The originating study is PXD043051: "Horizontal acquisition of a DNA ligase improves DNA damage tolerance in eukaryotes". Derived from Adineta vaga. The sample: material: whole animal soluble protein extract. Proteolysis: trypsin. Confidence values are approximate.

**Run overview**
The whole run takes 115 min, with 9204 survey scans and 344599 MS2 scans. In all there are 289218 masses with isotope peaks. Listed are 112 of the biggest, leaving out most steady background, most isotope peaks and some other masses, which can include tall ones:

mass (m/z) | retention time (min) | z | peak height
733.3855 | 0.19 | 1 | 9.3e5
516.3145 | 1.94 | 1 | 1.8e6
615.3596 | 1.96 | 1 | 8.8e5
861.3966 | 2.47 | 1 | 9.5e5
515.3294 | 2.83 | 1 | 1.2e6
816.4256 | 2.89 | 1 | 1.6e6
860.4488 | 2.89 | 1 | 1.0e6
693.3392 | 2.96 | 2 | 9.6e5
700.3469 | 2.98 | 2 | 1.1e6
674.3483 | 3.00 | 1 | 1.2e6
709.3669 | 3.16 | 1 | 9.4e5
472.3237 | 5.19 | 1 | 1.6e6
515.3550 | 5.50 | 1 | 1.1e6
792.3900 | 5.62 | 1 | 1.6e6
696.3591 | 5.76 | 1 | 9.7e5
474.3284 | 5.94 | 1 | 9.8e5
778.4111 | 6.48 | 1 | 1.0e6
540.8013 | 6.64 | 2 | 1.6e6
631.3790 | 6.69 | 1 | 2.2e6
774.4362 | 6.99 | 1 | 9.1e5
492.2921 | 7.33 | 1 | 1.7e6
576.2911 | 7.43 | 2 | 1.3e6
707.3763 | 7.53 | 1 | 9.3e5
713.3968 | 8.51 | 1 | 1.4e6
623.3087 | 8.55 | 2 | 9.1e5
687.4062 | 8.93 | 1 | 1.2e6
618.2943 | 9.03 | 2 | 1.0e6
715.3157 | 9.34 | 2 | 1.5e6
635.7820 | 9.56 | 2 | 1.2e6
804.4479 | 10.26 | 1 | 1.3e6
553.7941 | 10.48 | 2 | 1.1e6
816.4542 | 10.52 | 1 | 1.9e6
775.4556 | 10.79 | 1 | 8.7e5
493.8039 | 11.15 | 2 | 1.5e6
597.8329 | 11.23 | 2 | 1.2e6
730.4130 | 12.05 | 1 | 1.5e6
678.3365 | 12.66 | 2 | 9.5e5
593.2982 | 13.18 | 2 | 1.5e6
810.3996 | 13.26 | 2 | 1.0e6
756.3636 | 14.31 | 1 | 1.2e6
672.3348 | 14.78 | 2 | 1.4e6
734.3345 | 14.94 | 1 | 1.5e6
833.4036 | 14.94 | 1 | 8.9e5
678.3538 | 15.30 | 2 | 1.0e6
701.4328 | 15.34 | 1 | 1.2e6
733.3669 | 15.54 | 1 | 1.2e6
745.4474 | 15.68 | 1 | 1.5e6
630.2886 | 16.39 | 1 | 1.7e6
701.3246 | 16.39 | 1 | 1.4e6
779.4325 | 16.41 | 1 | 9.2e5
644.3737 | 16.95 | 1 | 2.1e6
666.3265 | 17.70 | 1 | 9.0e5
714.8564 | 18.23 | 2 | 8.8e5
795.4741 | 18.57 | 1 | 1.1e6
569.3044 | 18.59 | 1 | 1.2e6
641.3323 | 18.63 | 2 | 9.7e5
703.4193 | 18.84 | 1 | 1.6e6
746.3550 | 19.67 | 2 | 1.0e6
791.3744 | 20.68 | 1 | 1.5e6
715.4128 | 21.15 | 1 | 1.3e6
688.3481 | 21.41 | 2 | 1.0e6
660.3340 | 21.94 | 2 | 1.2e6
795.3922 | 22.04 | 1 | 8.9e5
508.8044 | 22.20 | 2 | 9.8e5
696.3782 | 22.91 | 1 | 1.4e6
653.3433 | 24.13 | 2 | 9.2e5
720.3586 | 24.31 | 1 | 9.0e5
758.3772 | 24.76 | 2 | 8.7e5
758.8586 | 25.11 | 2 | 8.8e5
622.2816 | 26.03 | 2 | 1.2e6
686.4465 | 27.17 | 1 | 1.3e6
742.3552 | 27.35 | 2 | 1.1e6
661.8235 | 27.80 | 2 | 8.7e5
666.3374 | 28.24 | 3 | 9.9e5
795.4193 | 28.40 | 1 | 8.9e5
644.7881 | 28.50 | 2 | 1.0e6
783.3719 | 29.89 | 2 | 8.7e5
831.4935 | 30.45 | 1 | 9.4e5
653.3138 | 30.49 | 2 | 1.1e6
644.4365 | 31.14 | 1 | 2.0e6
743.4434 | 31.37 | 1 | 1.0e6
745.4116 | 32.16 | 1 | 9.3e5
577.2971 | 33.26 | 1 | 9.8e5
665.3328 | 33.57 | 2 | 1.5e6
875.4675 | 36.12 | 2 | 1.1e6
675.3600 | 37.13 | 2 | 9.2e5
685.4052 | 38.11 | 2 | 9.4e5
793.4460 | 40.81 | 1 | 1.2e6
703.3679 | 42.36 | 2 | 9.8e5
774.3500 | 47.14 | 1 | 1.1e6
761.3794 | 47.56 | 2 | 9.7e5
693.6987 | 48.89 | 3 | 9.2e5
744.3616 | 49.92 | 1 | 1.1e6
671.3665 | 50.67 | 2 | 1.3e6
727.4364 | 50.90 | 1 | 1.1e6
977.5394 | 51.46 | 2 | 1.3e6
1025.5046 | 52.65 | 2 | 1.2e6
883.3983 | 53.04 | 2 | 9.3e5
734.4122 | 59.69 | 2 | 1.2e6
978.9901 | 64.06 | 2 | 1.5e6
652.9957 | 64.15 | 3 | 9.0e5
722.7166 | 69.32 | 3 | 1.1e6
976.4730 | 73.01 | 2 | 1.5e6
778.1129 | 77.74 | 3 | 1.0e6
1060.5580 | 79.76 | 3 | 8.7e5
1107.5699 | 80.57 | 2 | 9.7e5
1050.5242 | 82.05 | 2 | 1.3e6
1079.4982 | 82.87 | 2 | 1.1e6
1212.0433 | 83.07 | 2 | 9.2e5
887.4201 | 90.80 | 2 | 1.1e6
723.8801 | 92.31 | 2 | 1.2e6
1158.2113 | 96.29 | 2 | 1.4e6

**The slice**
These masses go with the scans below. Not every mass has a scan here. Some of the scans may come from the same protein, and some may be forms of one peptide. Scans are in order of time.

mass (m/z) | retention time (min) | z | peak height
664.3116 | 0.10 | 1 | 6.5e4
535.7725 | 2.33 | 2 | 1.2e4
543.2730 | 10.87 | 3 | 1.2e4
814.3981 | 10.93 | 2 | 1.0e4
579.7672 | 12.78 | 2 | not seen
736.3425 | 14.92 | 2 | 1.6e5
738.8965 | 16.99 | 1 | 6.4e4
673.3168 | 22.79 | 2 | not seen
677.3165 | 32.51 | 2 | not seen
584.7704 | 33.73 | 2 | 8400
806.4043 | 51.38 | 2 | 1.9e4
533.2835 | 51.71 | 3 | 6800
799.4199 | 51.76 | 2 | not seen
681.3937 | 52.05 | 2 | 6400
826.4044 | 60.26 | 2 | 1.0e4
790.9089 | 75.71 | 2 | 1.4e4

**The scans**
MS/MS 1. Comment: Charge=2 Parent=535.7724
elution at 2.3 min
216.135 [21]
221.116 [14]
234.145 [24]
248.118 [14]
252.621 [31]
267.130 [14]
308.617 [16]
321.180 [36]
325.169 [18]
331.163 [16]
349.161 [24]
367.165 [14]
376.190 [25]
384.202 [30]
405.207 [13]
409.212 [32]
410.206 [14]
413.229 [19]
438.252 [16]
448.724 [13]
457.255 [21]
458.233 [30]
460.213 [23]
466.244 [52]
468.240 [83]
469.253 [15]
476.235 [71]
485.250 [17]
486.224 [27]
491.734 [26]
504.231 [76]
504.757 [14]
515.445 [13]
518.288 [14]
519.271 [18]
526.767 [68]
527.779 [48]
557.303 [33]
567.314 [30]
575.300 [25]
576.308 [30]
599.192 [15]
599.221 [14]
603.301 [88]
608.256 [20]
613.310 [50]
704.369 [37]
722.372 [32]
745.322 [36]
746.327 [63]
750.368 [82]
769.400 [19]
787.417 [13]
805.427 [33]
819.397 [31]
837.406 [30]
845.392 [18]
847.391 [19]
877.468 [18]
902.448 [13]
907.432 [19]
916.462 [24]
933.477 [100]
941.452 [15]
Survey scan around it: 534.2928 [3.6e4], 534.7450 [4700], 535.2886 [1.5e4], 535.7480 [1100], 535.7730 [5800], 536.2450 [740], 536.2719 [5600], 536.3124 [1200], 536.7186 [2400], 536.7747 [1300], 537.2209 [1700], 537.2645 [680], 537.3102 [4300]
Rank 1: HGATHVFSSK, high, 99%
Source protein: Uncharacterized protein (IZO911_LOCUS36792, A0A815HEP9, Adineta steineri)
Assigned peaks:
216.135,y2-H2O
234.145,y2
248.118,b3-H2O
252.621,b5^2+
321.180,y3
349.161,b4-H2O
367.165,b4
384.202,internal-HVF
410.206,b8-H2O^2+
458.233,y9-H2O^2+
468.240,y4
476.235,a5
485.250,internal-THVF
486.224,b5-H2O
504.231,b5
526.767,p-H2O^2+
567.314,y5
603.301,b6
704.369,y6
722.372,a7
750.368,b7
787.417,y7-H2O
805.427,y7
819.397,b8-H2O
837.406,b8
916.462,y9-NH3
933.477,y9

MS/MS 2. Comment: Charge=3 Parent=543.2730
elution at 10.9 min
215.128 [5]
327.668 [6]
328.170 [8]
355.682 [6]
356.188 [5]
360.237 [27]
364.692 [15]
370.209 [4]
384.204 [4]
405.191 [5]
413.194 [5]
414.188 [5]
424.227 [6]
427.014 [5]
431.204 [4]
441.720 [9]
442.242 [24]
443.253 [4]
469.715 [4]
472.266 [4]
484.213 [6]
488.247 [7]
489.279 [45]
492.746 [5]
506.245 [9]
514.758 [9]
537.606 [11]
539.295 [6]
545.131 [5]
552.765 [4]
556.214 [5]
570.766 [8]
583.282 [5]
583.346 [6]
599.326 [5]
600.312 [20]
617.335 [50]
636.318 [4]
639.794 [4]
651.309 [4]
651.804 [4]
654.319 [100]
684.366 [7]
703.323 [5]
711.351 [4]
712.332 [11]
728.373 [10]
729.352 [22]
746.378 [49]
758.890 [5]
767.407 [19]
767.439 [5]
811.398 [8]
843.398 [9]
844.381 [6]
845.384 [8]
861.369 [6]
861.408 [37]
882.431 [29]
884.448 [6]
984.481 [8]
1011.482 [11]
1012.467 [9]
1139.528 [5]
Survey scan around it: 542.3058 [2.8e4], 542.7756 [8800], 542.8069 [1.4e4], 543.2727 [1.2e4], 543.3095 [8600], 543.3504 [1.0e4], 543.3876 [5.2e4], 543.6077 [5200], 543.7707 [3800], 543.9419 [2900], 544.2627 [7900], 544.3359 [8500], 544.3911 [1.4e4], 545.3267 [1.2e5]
Rank 1: AVRDPDLDEQEGKR, high, 99%
Source protein: Uncharacterized protein (IZO911_LOCUS36792, A0A815HEP9, Adineta steineri)
Assigned peaks:
327.668,b6^2+
360.237,y3
364.692,y6-H2O^2+
384.204,b7^2+
424.227,b4-H2O
431.204,y7^2+
441.720,b8^2+
442.242,b4
484.213,internal-RDPD
489.279,y4
506.245,b9^2+
537.606,p-NH3^3+
539.295,b5
599.326,y5-H2O
600.312,y5-NH3
617.335,y5
636.318,b6-H2O
651.309,y11^2+
654.319,b6
728.373,y6-H2O
729.352,y12^2+
746.378,y6
767.407,b7
843.398,y7-H2O
844.381,y7-NH3
861.408,y7
882.431,b8
1011.482,b9
1139.528,b10

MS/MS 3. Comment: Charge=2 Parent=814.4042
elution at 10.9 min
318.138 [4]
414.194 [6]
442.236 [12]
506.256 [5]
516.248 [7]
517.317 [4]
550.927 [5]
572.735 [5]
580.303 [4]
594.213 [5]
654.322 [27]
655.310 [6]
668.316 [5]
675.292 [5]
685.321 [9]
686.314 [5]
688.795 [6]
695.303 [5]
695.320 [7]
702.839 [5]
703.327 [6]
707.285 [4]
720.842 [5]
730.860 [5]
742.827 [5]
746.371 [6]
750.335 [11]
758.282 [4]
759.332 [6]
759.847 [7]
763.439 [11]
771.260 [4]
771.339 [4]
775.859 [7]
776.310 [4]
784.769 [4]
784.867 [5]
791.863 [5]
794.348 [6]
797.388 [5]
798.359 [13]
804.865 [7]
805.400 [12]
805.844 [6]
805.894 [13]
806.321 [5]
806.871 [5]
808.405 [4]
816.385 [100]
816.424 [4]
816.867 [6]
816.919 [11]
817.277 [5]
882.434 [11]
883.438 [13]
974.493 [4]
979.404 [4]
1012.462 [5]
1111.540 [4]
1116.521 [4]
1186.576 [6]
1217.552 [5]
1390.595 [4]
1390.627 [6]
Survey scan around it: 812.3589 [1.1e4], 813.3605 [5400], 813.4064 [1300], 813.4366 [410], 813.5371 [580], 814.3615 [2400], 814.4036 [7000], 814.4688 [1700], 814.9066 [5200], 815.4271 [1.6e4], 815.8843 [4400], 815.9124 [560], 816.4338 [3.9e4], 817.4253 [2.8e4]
The same neutral mass as scan 2, in a different charge state and at about the same time. Recurring here: scan 2's b4, b6 and b8.
Rank 1: AVRDPDLDEQEGKR, low, 60%
Source protein: Uncharacterized protein (IZO911_LOCUS36792, A0A815HEP9, Adineta steineri), if the peptide is right
Assigned peaks:
442.236,b4
654.322,b6
720.842,y12-NH3^2+
805.400,p-H2O^2+
805.894,p-NH3^2+
882.434,b8
974.493,y8
1186.576,y10

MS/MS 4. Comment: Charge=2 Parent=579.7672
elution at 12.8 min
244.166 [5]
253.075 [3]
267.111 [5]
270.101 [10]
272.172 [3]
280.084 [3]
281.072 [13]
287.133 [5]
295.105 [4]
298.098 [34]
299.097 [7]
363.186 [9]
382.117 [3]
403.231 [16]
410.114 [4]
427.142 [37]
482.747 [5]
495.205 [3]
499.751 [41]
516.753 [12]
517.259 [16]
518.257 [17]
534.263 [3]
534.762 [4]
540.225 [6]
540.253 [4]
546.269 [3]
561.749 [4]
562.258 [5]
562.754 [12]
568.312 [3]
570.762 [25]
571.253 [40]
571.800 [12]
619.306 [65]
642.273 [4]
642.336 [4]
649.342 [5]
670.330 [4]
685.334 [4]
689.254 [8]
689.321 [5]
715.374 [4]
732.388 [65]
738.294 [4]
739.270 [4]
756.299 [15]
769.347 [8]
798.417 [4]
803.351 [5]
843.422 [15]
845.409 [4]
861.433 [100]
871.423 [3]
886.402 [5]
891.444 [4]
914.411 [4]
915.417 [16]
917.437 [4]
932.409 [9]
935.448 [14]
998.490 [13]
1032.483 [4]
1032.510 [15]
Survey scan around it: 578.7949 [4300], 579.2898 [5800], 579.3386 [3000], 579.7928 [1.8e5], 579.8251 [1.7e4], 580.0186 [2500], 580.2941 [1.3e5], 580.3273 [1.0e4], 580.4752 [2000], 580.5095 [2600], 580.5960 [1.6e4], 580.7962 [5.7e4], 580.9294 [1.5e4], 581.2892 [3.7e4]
Rank 1: C(+57.02)HELTDVER, high, 99%
Source protein: Uncharacterized protein (IZO911_LOCUS36792, A0A815HEP9, Adineta steineri)
Assigned peaks:
267.111,internal-HE
270.101,a2
280.084,b2-H2O
287.133,y2-NH3
298.098,b2
403.231,y3
427.142,b3
499.751,y8^2+
518.257,y4
540.225,b4
570.762,p-H2O^2+
571.253,p-NH3^2+
619.306,y5
732.388,y6
738.294,b6-H2O
756.299,b6
843.422,y7-H2O
861.433,y7
998.490,y8

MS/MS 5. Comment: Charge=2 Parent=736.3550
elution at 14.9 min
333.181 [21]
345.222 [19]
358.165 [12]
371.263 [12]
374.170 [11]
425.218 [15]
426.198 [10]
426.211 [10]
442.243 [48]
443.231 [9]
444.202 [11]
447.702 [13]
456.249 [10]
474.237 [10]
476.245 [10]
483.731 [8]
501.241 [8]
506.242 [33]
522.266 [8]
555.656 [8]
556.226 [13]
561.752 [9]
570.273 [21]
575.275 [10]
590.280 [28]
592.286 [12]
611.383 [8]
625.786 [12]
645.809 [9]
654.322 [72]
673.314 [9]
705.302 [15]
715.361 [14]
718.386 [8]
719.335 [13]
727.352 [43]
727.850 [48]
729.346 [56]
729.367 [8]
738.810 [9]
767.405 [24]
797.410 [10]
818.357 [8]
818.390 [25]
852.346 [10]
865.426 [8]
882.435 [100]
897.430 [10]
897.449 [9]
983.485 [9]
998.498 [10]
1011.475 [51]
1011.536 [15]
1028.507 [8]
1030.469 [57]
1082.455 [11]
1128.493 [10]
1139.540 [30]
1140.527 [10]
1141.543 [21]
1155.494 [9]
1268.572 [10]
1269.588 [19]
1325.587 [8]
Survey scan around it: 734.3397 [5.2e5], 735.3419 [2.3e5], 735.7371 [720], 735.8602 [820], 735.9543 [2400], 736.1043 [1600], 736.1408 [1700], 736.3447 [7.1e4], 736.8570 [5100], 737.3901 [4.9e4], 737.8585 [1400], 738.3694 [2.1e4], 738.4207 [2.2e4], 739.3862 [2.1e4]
Against scan 2, the neutral mass is about 156.10 Da lighter. Shared peaks include that scan's b4, b6, b7, b8, b9, b9^2+ and b10. Shifted by that mass: scan 2's y4 to 333.181 (y3 here), y6 to 590.280 (y5 here), y7 to 705.302 (y6 here).
Rank 1: AVRDPDLDEQEGK, high, 99%
Source protein: Uncharacterized protein (IZO911_LOCUS36792, A0A815HEP9, Adineta steineri)
Assigned peaks:
333.181,y3
358.165,internal-LDE
425.218,b4-NH3
442.243,b4
443.231,y4-H2O
506.242,b9^2+
522.266,b5-NH3
561.752,b10-NH3^2+
570.273,b10^2+
590.280,y5
625.786,b11-H2O^2+
654.322,b6
705.302,y6
727.352,p-H2O^2+
727.850,p-NH3^2+
767.405,b7
818.390,y7
882.435,b8
983.485,a9
1011.475,b9
1030.469,y9
1139.540,b10
1268.572,b11
1325.587,b12

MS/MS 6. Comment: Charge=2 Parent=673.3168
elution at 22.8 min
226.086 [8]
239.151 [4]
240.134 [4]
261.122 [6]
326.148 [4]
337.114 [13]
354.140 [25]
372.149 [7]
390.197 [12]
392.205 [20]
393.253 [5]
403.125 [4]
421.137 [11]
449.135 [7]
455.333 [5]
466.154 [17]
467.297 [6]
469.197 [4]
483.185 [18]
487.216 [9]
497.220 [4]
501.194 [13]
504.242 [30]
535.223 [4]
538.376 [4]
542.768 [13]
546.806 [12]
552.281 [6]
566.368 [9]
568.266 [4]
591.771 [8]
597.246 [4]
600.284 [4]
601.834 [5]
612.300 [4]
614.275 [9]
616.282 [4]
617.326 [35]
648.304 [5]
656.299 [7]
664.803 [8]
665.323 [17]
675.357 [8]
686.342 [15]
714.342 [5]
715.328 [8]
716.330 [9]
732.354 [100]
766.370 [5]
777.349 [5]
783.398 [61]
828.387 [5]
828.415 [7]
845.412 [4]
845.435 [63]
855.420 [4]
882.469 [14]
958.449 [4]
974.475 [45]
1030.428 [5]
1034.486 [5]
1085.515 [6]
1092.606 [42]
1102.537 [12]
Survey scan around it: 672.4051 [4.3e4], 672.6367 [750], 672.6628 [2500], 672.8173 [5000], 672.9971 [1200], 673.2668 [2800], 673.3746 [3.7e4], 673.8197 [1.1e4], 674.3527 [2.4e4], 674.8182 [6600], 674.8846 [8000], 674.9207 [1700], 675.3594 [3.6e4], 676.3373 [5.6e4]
Rank 1: ENQELEERE(+14.02)R, very low, 10%; alternatively ENQELEE(+14.02)RER, very low, 10%; alternatively ENQELE(+14.02)ERER, very low, 10%; alternatively ENQELEER(+14.02)ER, very low, 10%
Too few site-determining ions to place the modification firmly.
Source protein: Uncharacterized protein (IZO911_LOCUS36792, A0A815HEP9, Adineta steineri), if the peptide is right
Assigned peaks (top candidate):
226.086,b2-H2O
354.140,b3-H2O
372.149,b3
483.185,b4-H2O
501.194,b4
542.768,y8-H2O^2+
597.246,b5-NH3
600.284,y9-NH3^2+
614.275,b5
664.803,p-NH3^2+
714.342,y5-H2O
715.328,y5-NH3
732.354,y5
828.415,y6-NH3
845.435,y6
974.475,y7
1085.515,y8-NH3
1102.537,y8

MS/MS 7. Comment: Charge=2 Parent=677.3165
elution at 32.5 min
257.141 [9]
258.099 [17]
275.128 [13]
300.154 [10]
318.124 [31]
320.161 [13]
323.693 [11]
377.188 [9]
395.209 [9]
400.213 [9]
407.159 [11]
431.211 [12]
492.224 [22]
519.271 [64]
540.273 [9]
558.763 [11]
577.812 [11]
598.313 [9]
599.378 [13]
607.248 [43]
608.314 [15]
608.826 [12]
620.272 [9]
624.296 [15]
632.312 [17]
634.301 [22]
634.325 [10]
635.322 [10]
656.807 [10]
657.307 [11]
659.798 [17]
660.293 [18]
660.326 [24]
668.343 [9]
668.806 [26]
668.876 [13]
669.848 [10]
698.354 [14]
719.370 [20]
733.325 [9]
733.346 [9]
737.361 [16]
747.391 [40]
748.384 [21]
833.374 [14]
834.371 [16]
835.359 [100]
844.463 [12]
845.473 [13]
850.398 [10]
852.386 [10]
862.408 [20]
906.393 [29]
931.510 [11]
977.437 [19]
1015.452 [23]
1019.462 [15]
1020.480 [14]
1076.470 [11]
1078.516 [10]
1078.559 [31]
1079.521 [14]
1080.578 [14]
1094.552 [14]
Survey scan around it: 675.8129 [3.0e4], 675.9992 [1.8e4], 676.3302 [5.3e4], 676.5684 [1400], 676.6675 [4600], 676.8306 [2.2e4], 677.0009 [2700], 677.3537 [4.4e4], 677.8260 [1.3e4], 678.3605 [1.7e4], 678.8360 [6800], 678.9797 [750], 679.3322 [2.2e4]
Rank 1: YGRDDLDAIC(+57.02)R, high, 99%
Source protein: Uncharacterized protein (IZO911_LOCUS36792, A0A815HEP9, Adineta steineri)
Assigned peaks:
300.154,internal-LDA
318.124,y2-NH3
377.188,b3
431.211,y3-NH3
492.224,b4
519.271,y4
558.763,y9-NH3^2+
607.248,b5
634.301,y5
668.806,p-NH3^2+
747.391,y6
835.359,b7
862.408,y7
906.393,b8
977.437,y8
1019.462,b9

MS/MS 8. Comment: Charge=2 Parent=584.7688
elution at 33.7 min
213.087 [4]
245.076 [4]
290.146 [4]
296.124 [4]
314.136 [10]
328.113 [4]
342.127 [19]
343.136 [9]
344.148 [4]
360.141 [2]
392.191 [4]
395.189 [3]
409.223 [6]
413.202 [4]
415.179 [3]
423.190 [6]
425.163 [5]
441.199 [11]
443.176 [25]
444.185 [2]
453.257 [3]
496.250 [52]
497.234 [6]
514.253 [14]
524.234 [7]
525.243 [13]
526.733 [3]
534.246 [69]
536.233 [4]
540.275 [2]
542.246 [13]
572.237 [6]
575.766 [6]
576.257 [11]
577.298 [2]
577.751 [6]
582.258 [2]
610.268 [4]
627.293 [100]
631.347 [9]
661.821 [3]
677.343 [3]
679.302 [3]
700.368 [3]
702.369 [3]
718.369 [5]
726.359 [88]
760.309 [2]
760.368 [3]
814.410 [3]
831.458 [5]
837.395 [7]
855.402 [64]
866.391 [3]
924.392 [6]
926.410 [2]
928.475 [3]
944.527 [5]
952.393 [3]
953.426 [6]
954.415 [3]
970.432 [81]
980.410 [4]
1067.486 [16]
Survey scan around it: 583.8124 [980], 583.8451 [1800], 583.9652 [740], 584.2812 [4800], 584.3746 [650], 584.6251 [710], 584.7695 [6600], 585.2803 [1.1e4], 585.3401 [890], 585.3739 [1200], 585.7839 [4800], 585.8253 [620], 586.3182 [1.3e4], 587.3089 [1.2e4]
Rank 1: TPDEVMSYAR, high, 99%
Source protein: Uncharacterized protein (IZO911_LOCUS36792, A0A815HEP9, Adineta steineri)
Assigned peaks:
213.087,internal-PD
245.076,internal-DE
296.124,b3-H2O
314.136,b3
344.148,internal-DEV
392.191,y3-NH3
409.223,y3
425.163,b4-H2O
441.199,internal-PDEV
443.176,b4
496.250,y4
514.253,a5
524.234,b5-H2O
525.243,y9-H2O^2+
534.246,y9^2+
542.246,b5
572.237,internal-PDEVM
575.766,p-H2O^2+
576.257,p-NH3^2+
610.268,y5-NH3
627.293,y5
726.359,y6
760.309,b7
837.395,y7-H2O
855.402,y7
970.432,y8
1067.486,y9

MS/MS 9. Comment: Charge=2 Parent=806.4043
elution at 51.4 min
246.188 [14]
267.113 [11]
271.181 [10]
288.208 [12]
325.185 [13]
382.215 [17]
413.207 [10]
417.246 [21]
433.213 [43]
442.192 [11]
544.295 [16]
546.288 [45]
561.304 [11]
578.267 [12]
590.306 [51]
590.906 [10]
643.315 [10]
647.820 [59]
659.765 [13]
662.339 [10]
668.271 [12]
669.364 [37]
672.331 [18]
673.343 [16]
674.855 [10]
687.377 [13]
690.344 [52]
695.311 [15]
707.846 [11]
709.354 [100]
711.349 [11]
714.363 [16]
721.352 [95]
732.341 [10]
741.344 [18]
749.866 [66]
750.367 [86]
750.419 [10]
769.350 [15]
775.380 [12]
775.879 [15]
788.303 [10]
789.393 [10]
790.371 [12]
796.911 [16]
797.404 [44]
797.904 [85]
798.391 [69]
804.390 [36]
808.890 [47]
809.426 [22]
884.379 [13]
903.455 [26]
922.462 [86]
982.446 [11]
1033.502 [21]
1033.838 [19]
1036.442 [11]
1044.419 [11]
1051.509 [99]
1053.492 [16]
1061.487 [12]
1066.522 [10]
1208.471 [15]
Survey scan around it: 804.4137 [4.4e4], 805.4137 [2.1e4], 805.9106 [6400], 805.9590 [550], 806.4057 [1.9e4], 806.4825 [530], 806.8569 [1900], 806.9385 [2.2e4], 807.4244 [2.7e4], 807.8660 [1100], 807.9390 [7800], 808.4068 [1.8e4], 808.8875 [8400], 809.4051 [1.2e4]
Rank 1: LGFDKENVYEELR, high, 99%
Source protein: Uncharacterized protein (IZO911_LOCUS36792, A0A815HEP9, Adineta steineri)
Assigned peaks:
271.181,y2-NH3
288.208,y2
417.246,y3
433.213,b4
546.288,y4
561.304,b5
590.306,y9^2+
647.820,y10^2+
672.331,b6-H2O
690.344,b6
709.354,y5
721.352,y11^2+
741.344,y12-NH3^2+
749.866,y12^2+
750.367,y12^2+ 13C
797.404,p-H2O^2+
797.904,p-NH3^2+
804.390,b7
903.455,b8
922.462,y7
1033.502,y8-H2O
1051.509,y8
1066.522,b9

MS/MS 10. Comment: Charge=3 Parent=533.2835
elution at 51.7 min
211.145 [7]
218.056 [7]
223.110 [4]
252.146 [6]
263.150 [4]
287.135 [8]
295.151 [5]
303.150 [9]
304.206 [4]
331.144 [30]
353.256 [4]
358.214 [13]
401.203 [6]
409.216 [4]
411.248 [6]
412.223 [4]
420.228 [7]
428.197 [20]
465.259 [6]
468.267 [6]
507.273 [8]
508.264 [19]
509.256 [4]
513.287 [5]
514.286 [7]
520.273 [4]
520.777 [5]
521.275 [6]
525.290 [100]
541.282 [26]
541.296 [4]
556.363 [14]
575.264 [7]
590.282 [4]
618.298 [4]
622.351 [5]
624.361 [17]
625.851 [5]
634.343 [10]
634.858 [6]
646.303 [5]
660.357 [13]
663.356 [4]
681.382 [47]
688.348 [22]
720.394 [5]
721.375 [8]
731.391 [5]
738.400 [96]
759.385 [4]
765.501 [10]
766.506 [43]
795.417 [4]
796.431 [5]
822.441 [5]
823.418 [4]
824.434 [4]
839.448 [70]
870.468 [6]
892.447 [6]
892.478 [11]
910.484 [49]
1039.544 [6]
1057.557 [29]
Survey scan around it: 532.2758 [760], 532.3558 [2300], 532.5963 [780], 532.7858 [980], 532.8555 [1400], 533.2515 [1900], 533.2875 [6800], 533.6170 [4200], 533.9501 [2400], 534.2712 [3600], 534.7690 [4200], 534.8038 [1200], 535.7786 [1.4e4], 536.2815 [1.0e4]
Rank 1: C(+57.02)GIPIFATGGVGGVHR, high, 99%
Source protein: Carbohydrate kinase PfkB domain-containing protein (XAT740_LOCUS10197, A0A814CNT6, Adineta ricciae)
Assigned peaks:
211.145,internal-IP
218.056,b2
263.150,y5^2+
287.135,internal-ATGG
295.151,y2-NH3
303.150,a3
331.144,b3
358.214,internal-PIF
411.248,y3
420.228,y9^2+
428.197,b4
468.267,y4
508.264,y5-NH3
513.287,a5
520.273,y11-H2O^2+
525.290,y5
541.282,b5
624.361,y6
634.343,y13^2+
660.357,a6
681.382,y7
688.348,b6
721.375,y8-NH3
731.391,a7
738.400,y8
759.385,b7
839.448,y9
892.478,y10-H2O
910.484,y10
1039.544,y11-H2O
1057.557,y11

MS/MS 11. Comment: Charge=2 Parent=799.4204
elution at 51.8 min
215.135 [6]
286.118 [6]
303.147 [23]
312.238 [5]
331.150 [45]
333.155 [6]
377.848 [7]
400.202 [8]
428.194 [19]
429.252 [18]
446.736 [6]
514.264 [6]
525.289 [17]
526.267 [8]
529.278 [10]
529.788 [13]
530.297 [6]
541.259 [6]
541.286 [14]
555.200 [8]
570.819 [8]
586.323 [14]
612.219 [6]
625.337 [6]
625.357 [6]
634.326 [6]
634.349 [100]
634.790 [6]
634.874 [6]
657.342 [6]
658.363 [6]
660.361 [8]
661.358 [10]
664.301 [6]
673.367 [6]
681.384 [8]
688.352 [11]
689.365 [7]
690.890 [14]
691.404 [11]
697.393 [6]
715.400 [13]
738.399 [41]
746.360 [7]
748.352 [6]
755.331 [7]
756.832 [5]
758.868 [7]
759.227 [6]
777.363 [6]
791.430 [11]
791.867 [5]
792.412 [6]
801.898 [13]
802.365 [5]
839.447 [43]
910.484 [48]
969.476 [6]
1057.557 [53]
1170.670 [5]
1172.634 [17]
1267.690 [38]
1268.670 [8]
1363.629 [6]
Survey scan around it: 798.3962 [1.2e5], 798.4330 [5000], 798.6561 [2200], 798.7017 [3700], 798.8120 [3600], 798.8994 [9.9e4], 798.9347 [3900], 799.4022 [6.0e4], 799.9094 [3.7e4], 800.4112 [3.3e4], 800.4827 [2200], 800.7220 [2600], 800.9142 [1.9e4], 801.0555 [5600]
Same neutral mass as scan 10, at another charge and at about the same time. The peaks in common include that scan's b6, y5, y7, y8, y9, y10, y11 and y13^2+.
Rank 1: C(+57.02)GIPIFATGGVGGVHR, high, 99%
Source protein: Carbohydrate kinase PfkB domain-containing protein (XAT740_LOCUS10197, A0A814CNT6, Adineta ricciae)
Assigned peaks:
303.147,a3
331.150,b3
400.202,a4
428.194,b4
429.252,internal-PIFA
446.736,y10-H2O^2+
525.289,y5
529.278,y11^2+
530.297,internal-PIFAT
541.286,b5
625.337,y13-H2O^2+
634.349,y13^2+
681.384,y7
688.352,b6
690.890,y14^2+
738.399,y8
839.447,y9
910.484,y10
1057.557,y11
1267.690,y13

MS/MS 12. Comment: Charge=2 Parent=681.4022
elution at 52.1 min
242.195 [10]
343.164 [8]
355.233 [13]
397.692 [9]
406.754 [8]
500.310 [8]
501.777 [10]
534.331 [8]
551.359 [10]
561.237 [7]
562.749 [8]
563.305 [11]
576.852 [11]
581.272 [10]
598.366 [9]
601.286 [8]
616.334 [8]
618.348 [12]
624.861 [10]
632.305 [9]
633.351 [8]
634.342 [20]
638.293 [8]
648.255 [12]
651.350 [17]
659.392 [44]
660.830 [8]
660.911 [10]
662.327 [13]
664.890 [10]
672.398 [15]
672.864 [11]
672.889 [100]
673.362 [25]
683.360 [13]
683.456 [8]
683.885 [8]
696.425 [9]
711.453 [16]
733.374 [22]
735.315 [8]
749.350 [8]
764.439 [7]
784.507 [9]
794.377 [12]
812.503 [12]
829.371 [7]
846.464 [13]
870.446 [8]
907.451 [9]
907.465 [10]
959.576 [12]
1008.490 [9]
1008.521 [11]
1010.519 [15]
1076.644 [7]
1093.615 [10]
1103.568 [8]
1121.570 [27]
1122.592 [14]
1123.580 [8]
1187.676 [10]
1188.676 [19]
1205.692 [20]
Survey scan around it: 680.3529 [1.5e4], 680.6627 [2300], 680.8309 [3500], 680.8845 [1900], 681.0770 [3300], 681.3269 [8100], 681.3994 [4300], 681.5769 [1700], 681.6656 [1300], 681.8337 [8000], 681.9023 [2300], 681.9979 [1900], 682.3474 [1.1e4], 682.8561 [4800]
Rank 1: RLNTLITFVER, high, 99%
Source protein: Uncharacterized protein (IZO911_LOCUS36792, A0A815HEP9, Adineta steineri)
Assigned peaks:
242.195,a2
406.754,b7^2+
598.366,b5
651.350,y5
672.398,p-H2O^2+
672.889,p-NH3^2+
683.456,a6
711.453,b6
764.439,y6
784.507,a7
812.503,b7
959.576,b8
1187.676,b10
1188.676,y10-NH3
1205.692,y10

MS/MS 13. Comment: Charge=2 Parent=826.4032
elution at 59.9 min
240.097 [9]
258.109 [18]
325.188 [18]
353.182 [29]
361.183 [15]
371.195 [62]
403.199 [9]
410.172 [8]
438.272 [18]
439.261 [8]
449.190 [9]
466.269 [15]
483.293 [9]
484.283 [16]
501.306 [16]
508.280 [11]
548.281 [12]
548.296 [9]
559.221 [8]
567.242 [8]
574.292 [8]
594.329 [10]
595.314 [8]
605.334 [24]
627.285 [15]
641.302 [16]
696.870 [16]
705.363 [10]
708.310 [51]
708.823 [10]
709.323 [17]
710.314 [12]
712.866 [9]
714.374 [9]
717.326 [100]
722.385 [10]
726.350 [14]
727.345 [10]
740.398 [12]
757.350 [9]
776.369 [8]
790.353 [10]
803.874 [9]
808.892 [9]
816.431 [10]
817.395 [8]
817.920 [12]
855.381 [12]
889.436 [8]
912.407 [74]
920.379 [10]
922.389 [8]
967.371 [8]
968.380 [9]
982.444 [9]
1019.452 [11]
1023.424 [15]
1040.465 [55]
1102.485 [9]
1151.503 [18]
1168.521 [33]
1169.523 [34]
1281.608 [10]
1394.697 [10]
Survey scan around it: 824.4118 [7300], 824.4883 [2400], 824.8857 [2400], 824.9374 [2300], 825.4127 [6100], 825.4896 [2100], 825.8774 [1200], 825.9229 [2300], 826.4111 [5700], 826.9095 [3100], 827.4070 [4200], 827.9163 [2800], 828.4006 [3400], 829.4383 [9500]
Rank 1: EQLLQQGFC(+57.02)NWTK, high, 99%
Source protein: Uncharacterized protein (IZO911_LOCUS36792, A0A815HEP9, Adineta steineri)
Assigned peaks:
240.097,b2-H2O
258.109,b2
353.182,b3-H2O
371.195,b3
466.269,b4-H2O
483.293,internal-QLLQ
484.283,b4
548.281,y4
594.329,b5-H2O
595.314,b5-NH3
641.302,y10^2+
708.310,y5
722.385,b6-H2O
740.398,b6
817.395,p-H2O^2+
855.381,y6
912.407,y7
1023.424,y8-NH3
1040.465,y8
1151.503,y9-NH3
1168.521,y9
1169.523,y9 13C
1281.608,y10
1394.697,y11

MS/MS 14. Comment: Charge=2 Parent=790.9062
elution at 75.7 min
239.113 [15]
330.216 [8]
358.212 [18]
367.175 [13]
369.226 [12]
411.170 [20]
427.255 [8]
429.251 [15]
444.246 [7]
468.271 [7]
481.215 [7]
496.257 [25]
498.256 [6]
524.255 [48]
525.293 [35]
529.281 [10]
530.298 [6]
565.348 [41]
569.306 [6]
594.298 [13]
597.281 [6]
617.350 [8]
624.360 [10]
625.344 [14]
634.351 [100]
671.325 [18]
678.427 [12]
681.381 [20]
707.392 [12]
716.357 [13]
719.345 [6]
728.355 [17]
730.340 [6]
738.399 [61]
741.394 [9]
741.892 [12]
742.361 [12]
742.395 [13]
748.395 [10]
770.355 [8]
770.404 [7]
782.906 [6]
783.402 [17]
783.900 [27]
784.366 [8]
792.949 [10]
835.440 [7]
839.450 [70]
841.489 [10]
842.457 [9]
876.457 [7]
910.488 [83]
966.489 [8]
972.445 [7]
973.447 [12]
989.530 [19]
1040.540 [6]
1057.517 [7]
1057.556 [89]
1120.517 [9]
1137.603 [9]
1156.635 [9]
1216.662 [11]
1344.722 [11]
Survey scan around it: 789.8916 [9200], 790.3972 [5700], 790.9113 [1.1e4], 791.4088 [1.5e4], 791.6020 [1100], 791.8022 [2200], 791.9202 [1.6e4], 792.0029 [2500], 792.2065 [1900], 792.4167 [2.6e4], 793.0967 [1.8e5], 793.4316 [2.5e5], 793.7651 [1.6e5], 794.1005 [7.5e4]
Relative to scan 11, the neutral mass is about 17.03 Da lighter. Shared peaks include scan 11's y5, y7, y8, y9, y10, y11, y11^2+ and y13^2+. Shifted by that mass: scan 11's b4 to 411.170, b5 to 524.255, b6 to 671.325.
Rank 1: C(+39.99)GIPIFATGGVGGVHR, medium, 70%
Source protein: Carbohydrate kinase PfkB domain-containing protein (XAT740_LOCUS10197, A0A814CNT6, Adineta ricciae), if the peptide is right
Assigned peaks:
358.212,internal-PIF
411.170,b4
429.251,internal-PIFA
468.271,y4
496.257,a5
524.255,b5
525.293,y5
529.281,y11^2+
530.298,internal-PIFAT
624.360,y6
625.344,y13-H2O^2+
634.351,y13^2+
671.325,b6
681.381,y7
738.399,y8
742.361,b7
839.450,y9
910.488,y10
1040.540,y11-NH3
1057.556,y11

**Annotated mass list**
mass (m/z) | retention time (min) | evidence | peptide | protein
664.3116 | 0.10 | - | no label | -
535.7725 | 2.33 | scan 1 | HGATHVFSSK | Uncharacterized protein (A0A815HEP9)
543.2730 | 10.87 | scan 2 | AVRDPDLDEQEGKR | Uncharacterized protein (A0A815HEP9)
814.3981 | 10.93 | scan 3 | AVRDPDLDEQEGKR (uncertain) | Uncharacterized protein (A0A815HEP9), if the peptide is right
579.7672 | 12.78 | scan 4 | C(+57.02)HELTDVER | Uncharacterized protein (A0A815HEP9)
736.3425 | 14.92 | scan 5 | AVRDPDLDEQEGK | Uncharacterized protein (A0A815HEP9)
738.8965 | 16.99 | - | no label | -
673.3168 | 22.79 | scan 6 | ENQELEERE(+14.02)R (only a guess) | Uncharacterized protein (A0A815HEP9), if the peptide is right
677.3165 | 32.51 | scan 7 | YGRDDLDAIC(+57.02)R | Uncharacterized protein (A0A815HEP9)
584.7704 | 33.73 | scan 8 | TPDEVMSYAR | Uncharacterized protein (A0A815HEP9)
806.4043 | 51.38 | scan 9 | LGFDKENVYEELR | Uncharacterized protein (A0A815HEP9)
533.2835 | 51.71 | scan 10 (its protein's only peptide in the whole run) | C(+57.02)GIPIFATGGVGGVHR | Carbohydrate kinase PfkB domain-containing protein (A0A814CNT6) (rests on one peptide)
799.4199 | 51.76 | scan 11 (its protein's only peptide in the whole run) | C(+57.02)GIPIFATGGVGGVHR | Carbohydrate kinase PfkB domain-containing protein (A0A814CNT6) (rests on one peptide)
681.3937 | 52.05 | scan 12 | RLNTLITFVER | Uncharacterized protein (A0A815HEP9)
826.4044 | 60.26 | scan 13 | EQLLQQGFC(+57.02)NWTK | Uncharacterized protein (A0A815HEP9)
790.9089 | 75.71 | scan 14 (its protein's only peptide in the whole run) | C(+39.99)GIPIFATGGVGGVHR (uncertain) | Carbohydrate kinase PfkB domain-containing protein (A0A814CNT6), if the peptide is right (rests on one peptide)

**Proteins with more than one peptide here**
- Scans 1, 2, 4, 5, 7, 8, 9, 12 and 13: 9 peptides of Uncharacterized protein (IZO911_LOCUS36792, A0A815HEP9, Adineta steineri). These scans cover residues 668-677, 832-845, 869-881, 894-904, 910-919, 925-933, 996-1008 and 1034-1044 of its 1109 residues. Scans 3 and 6 may belong here too.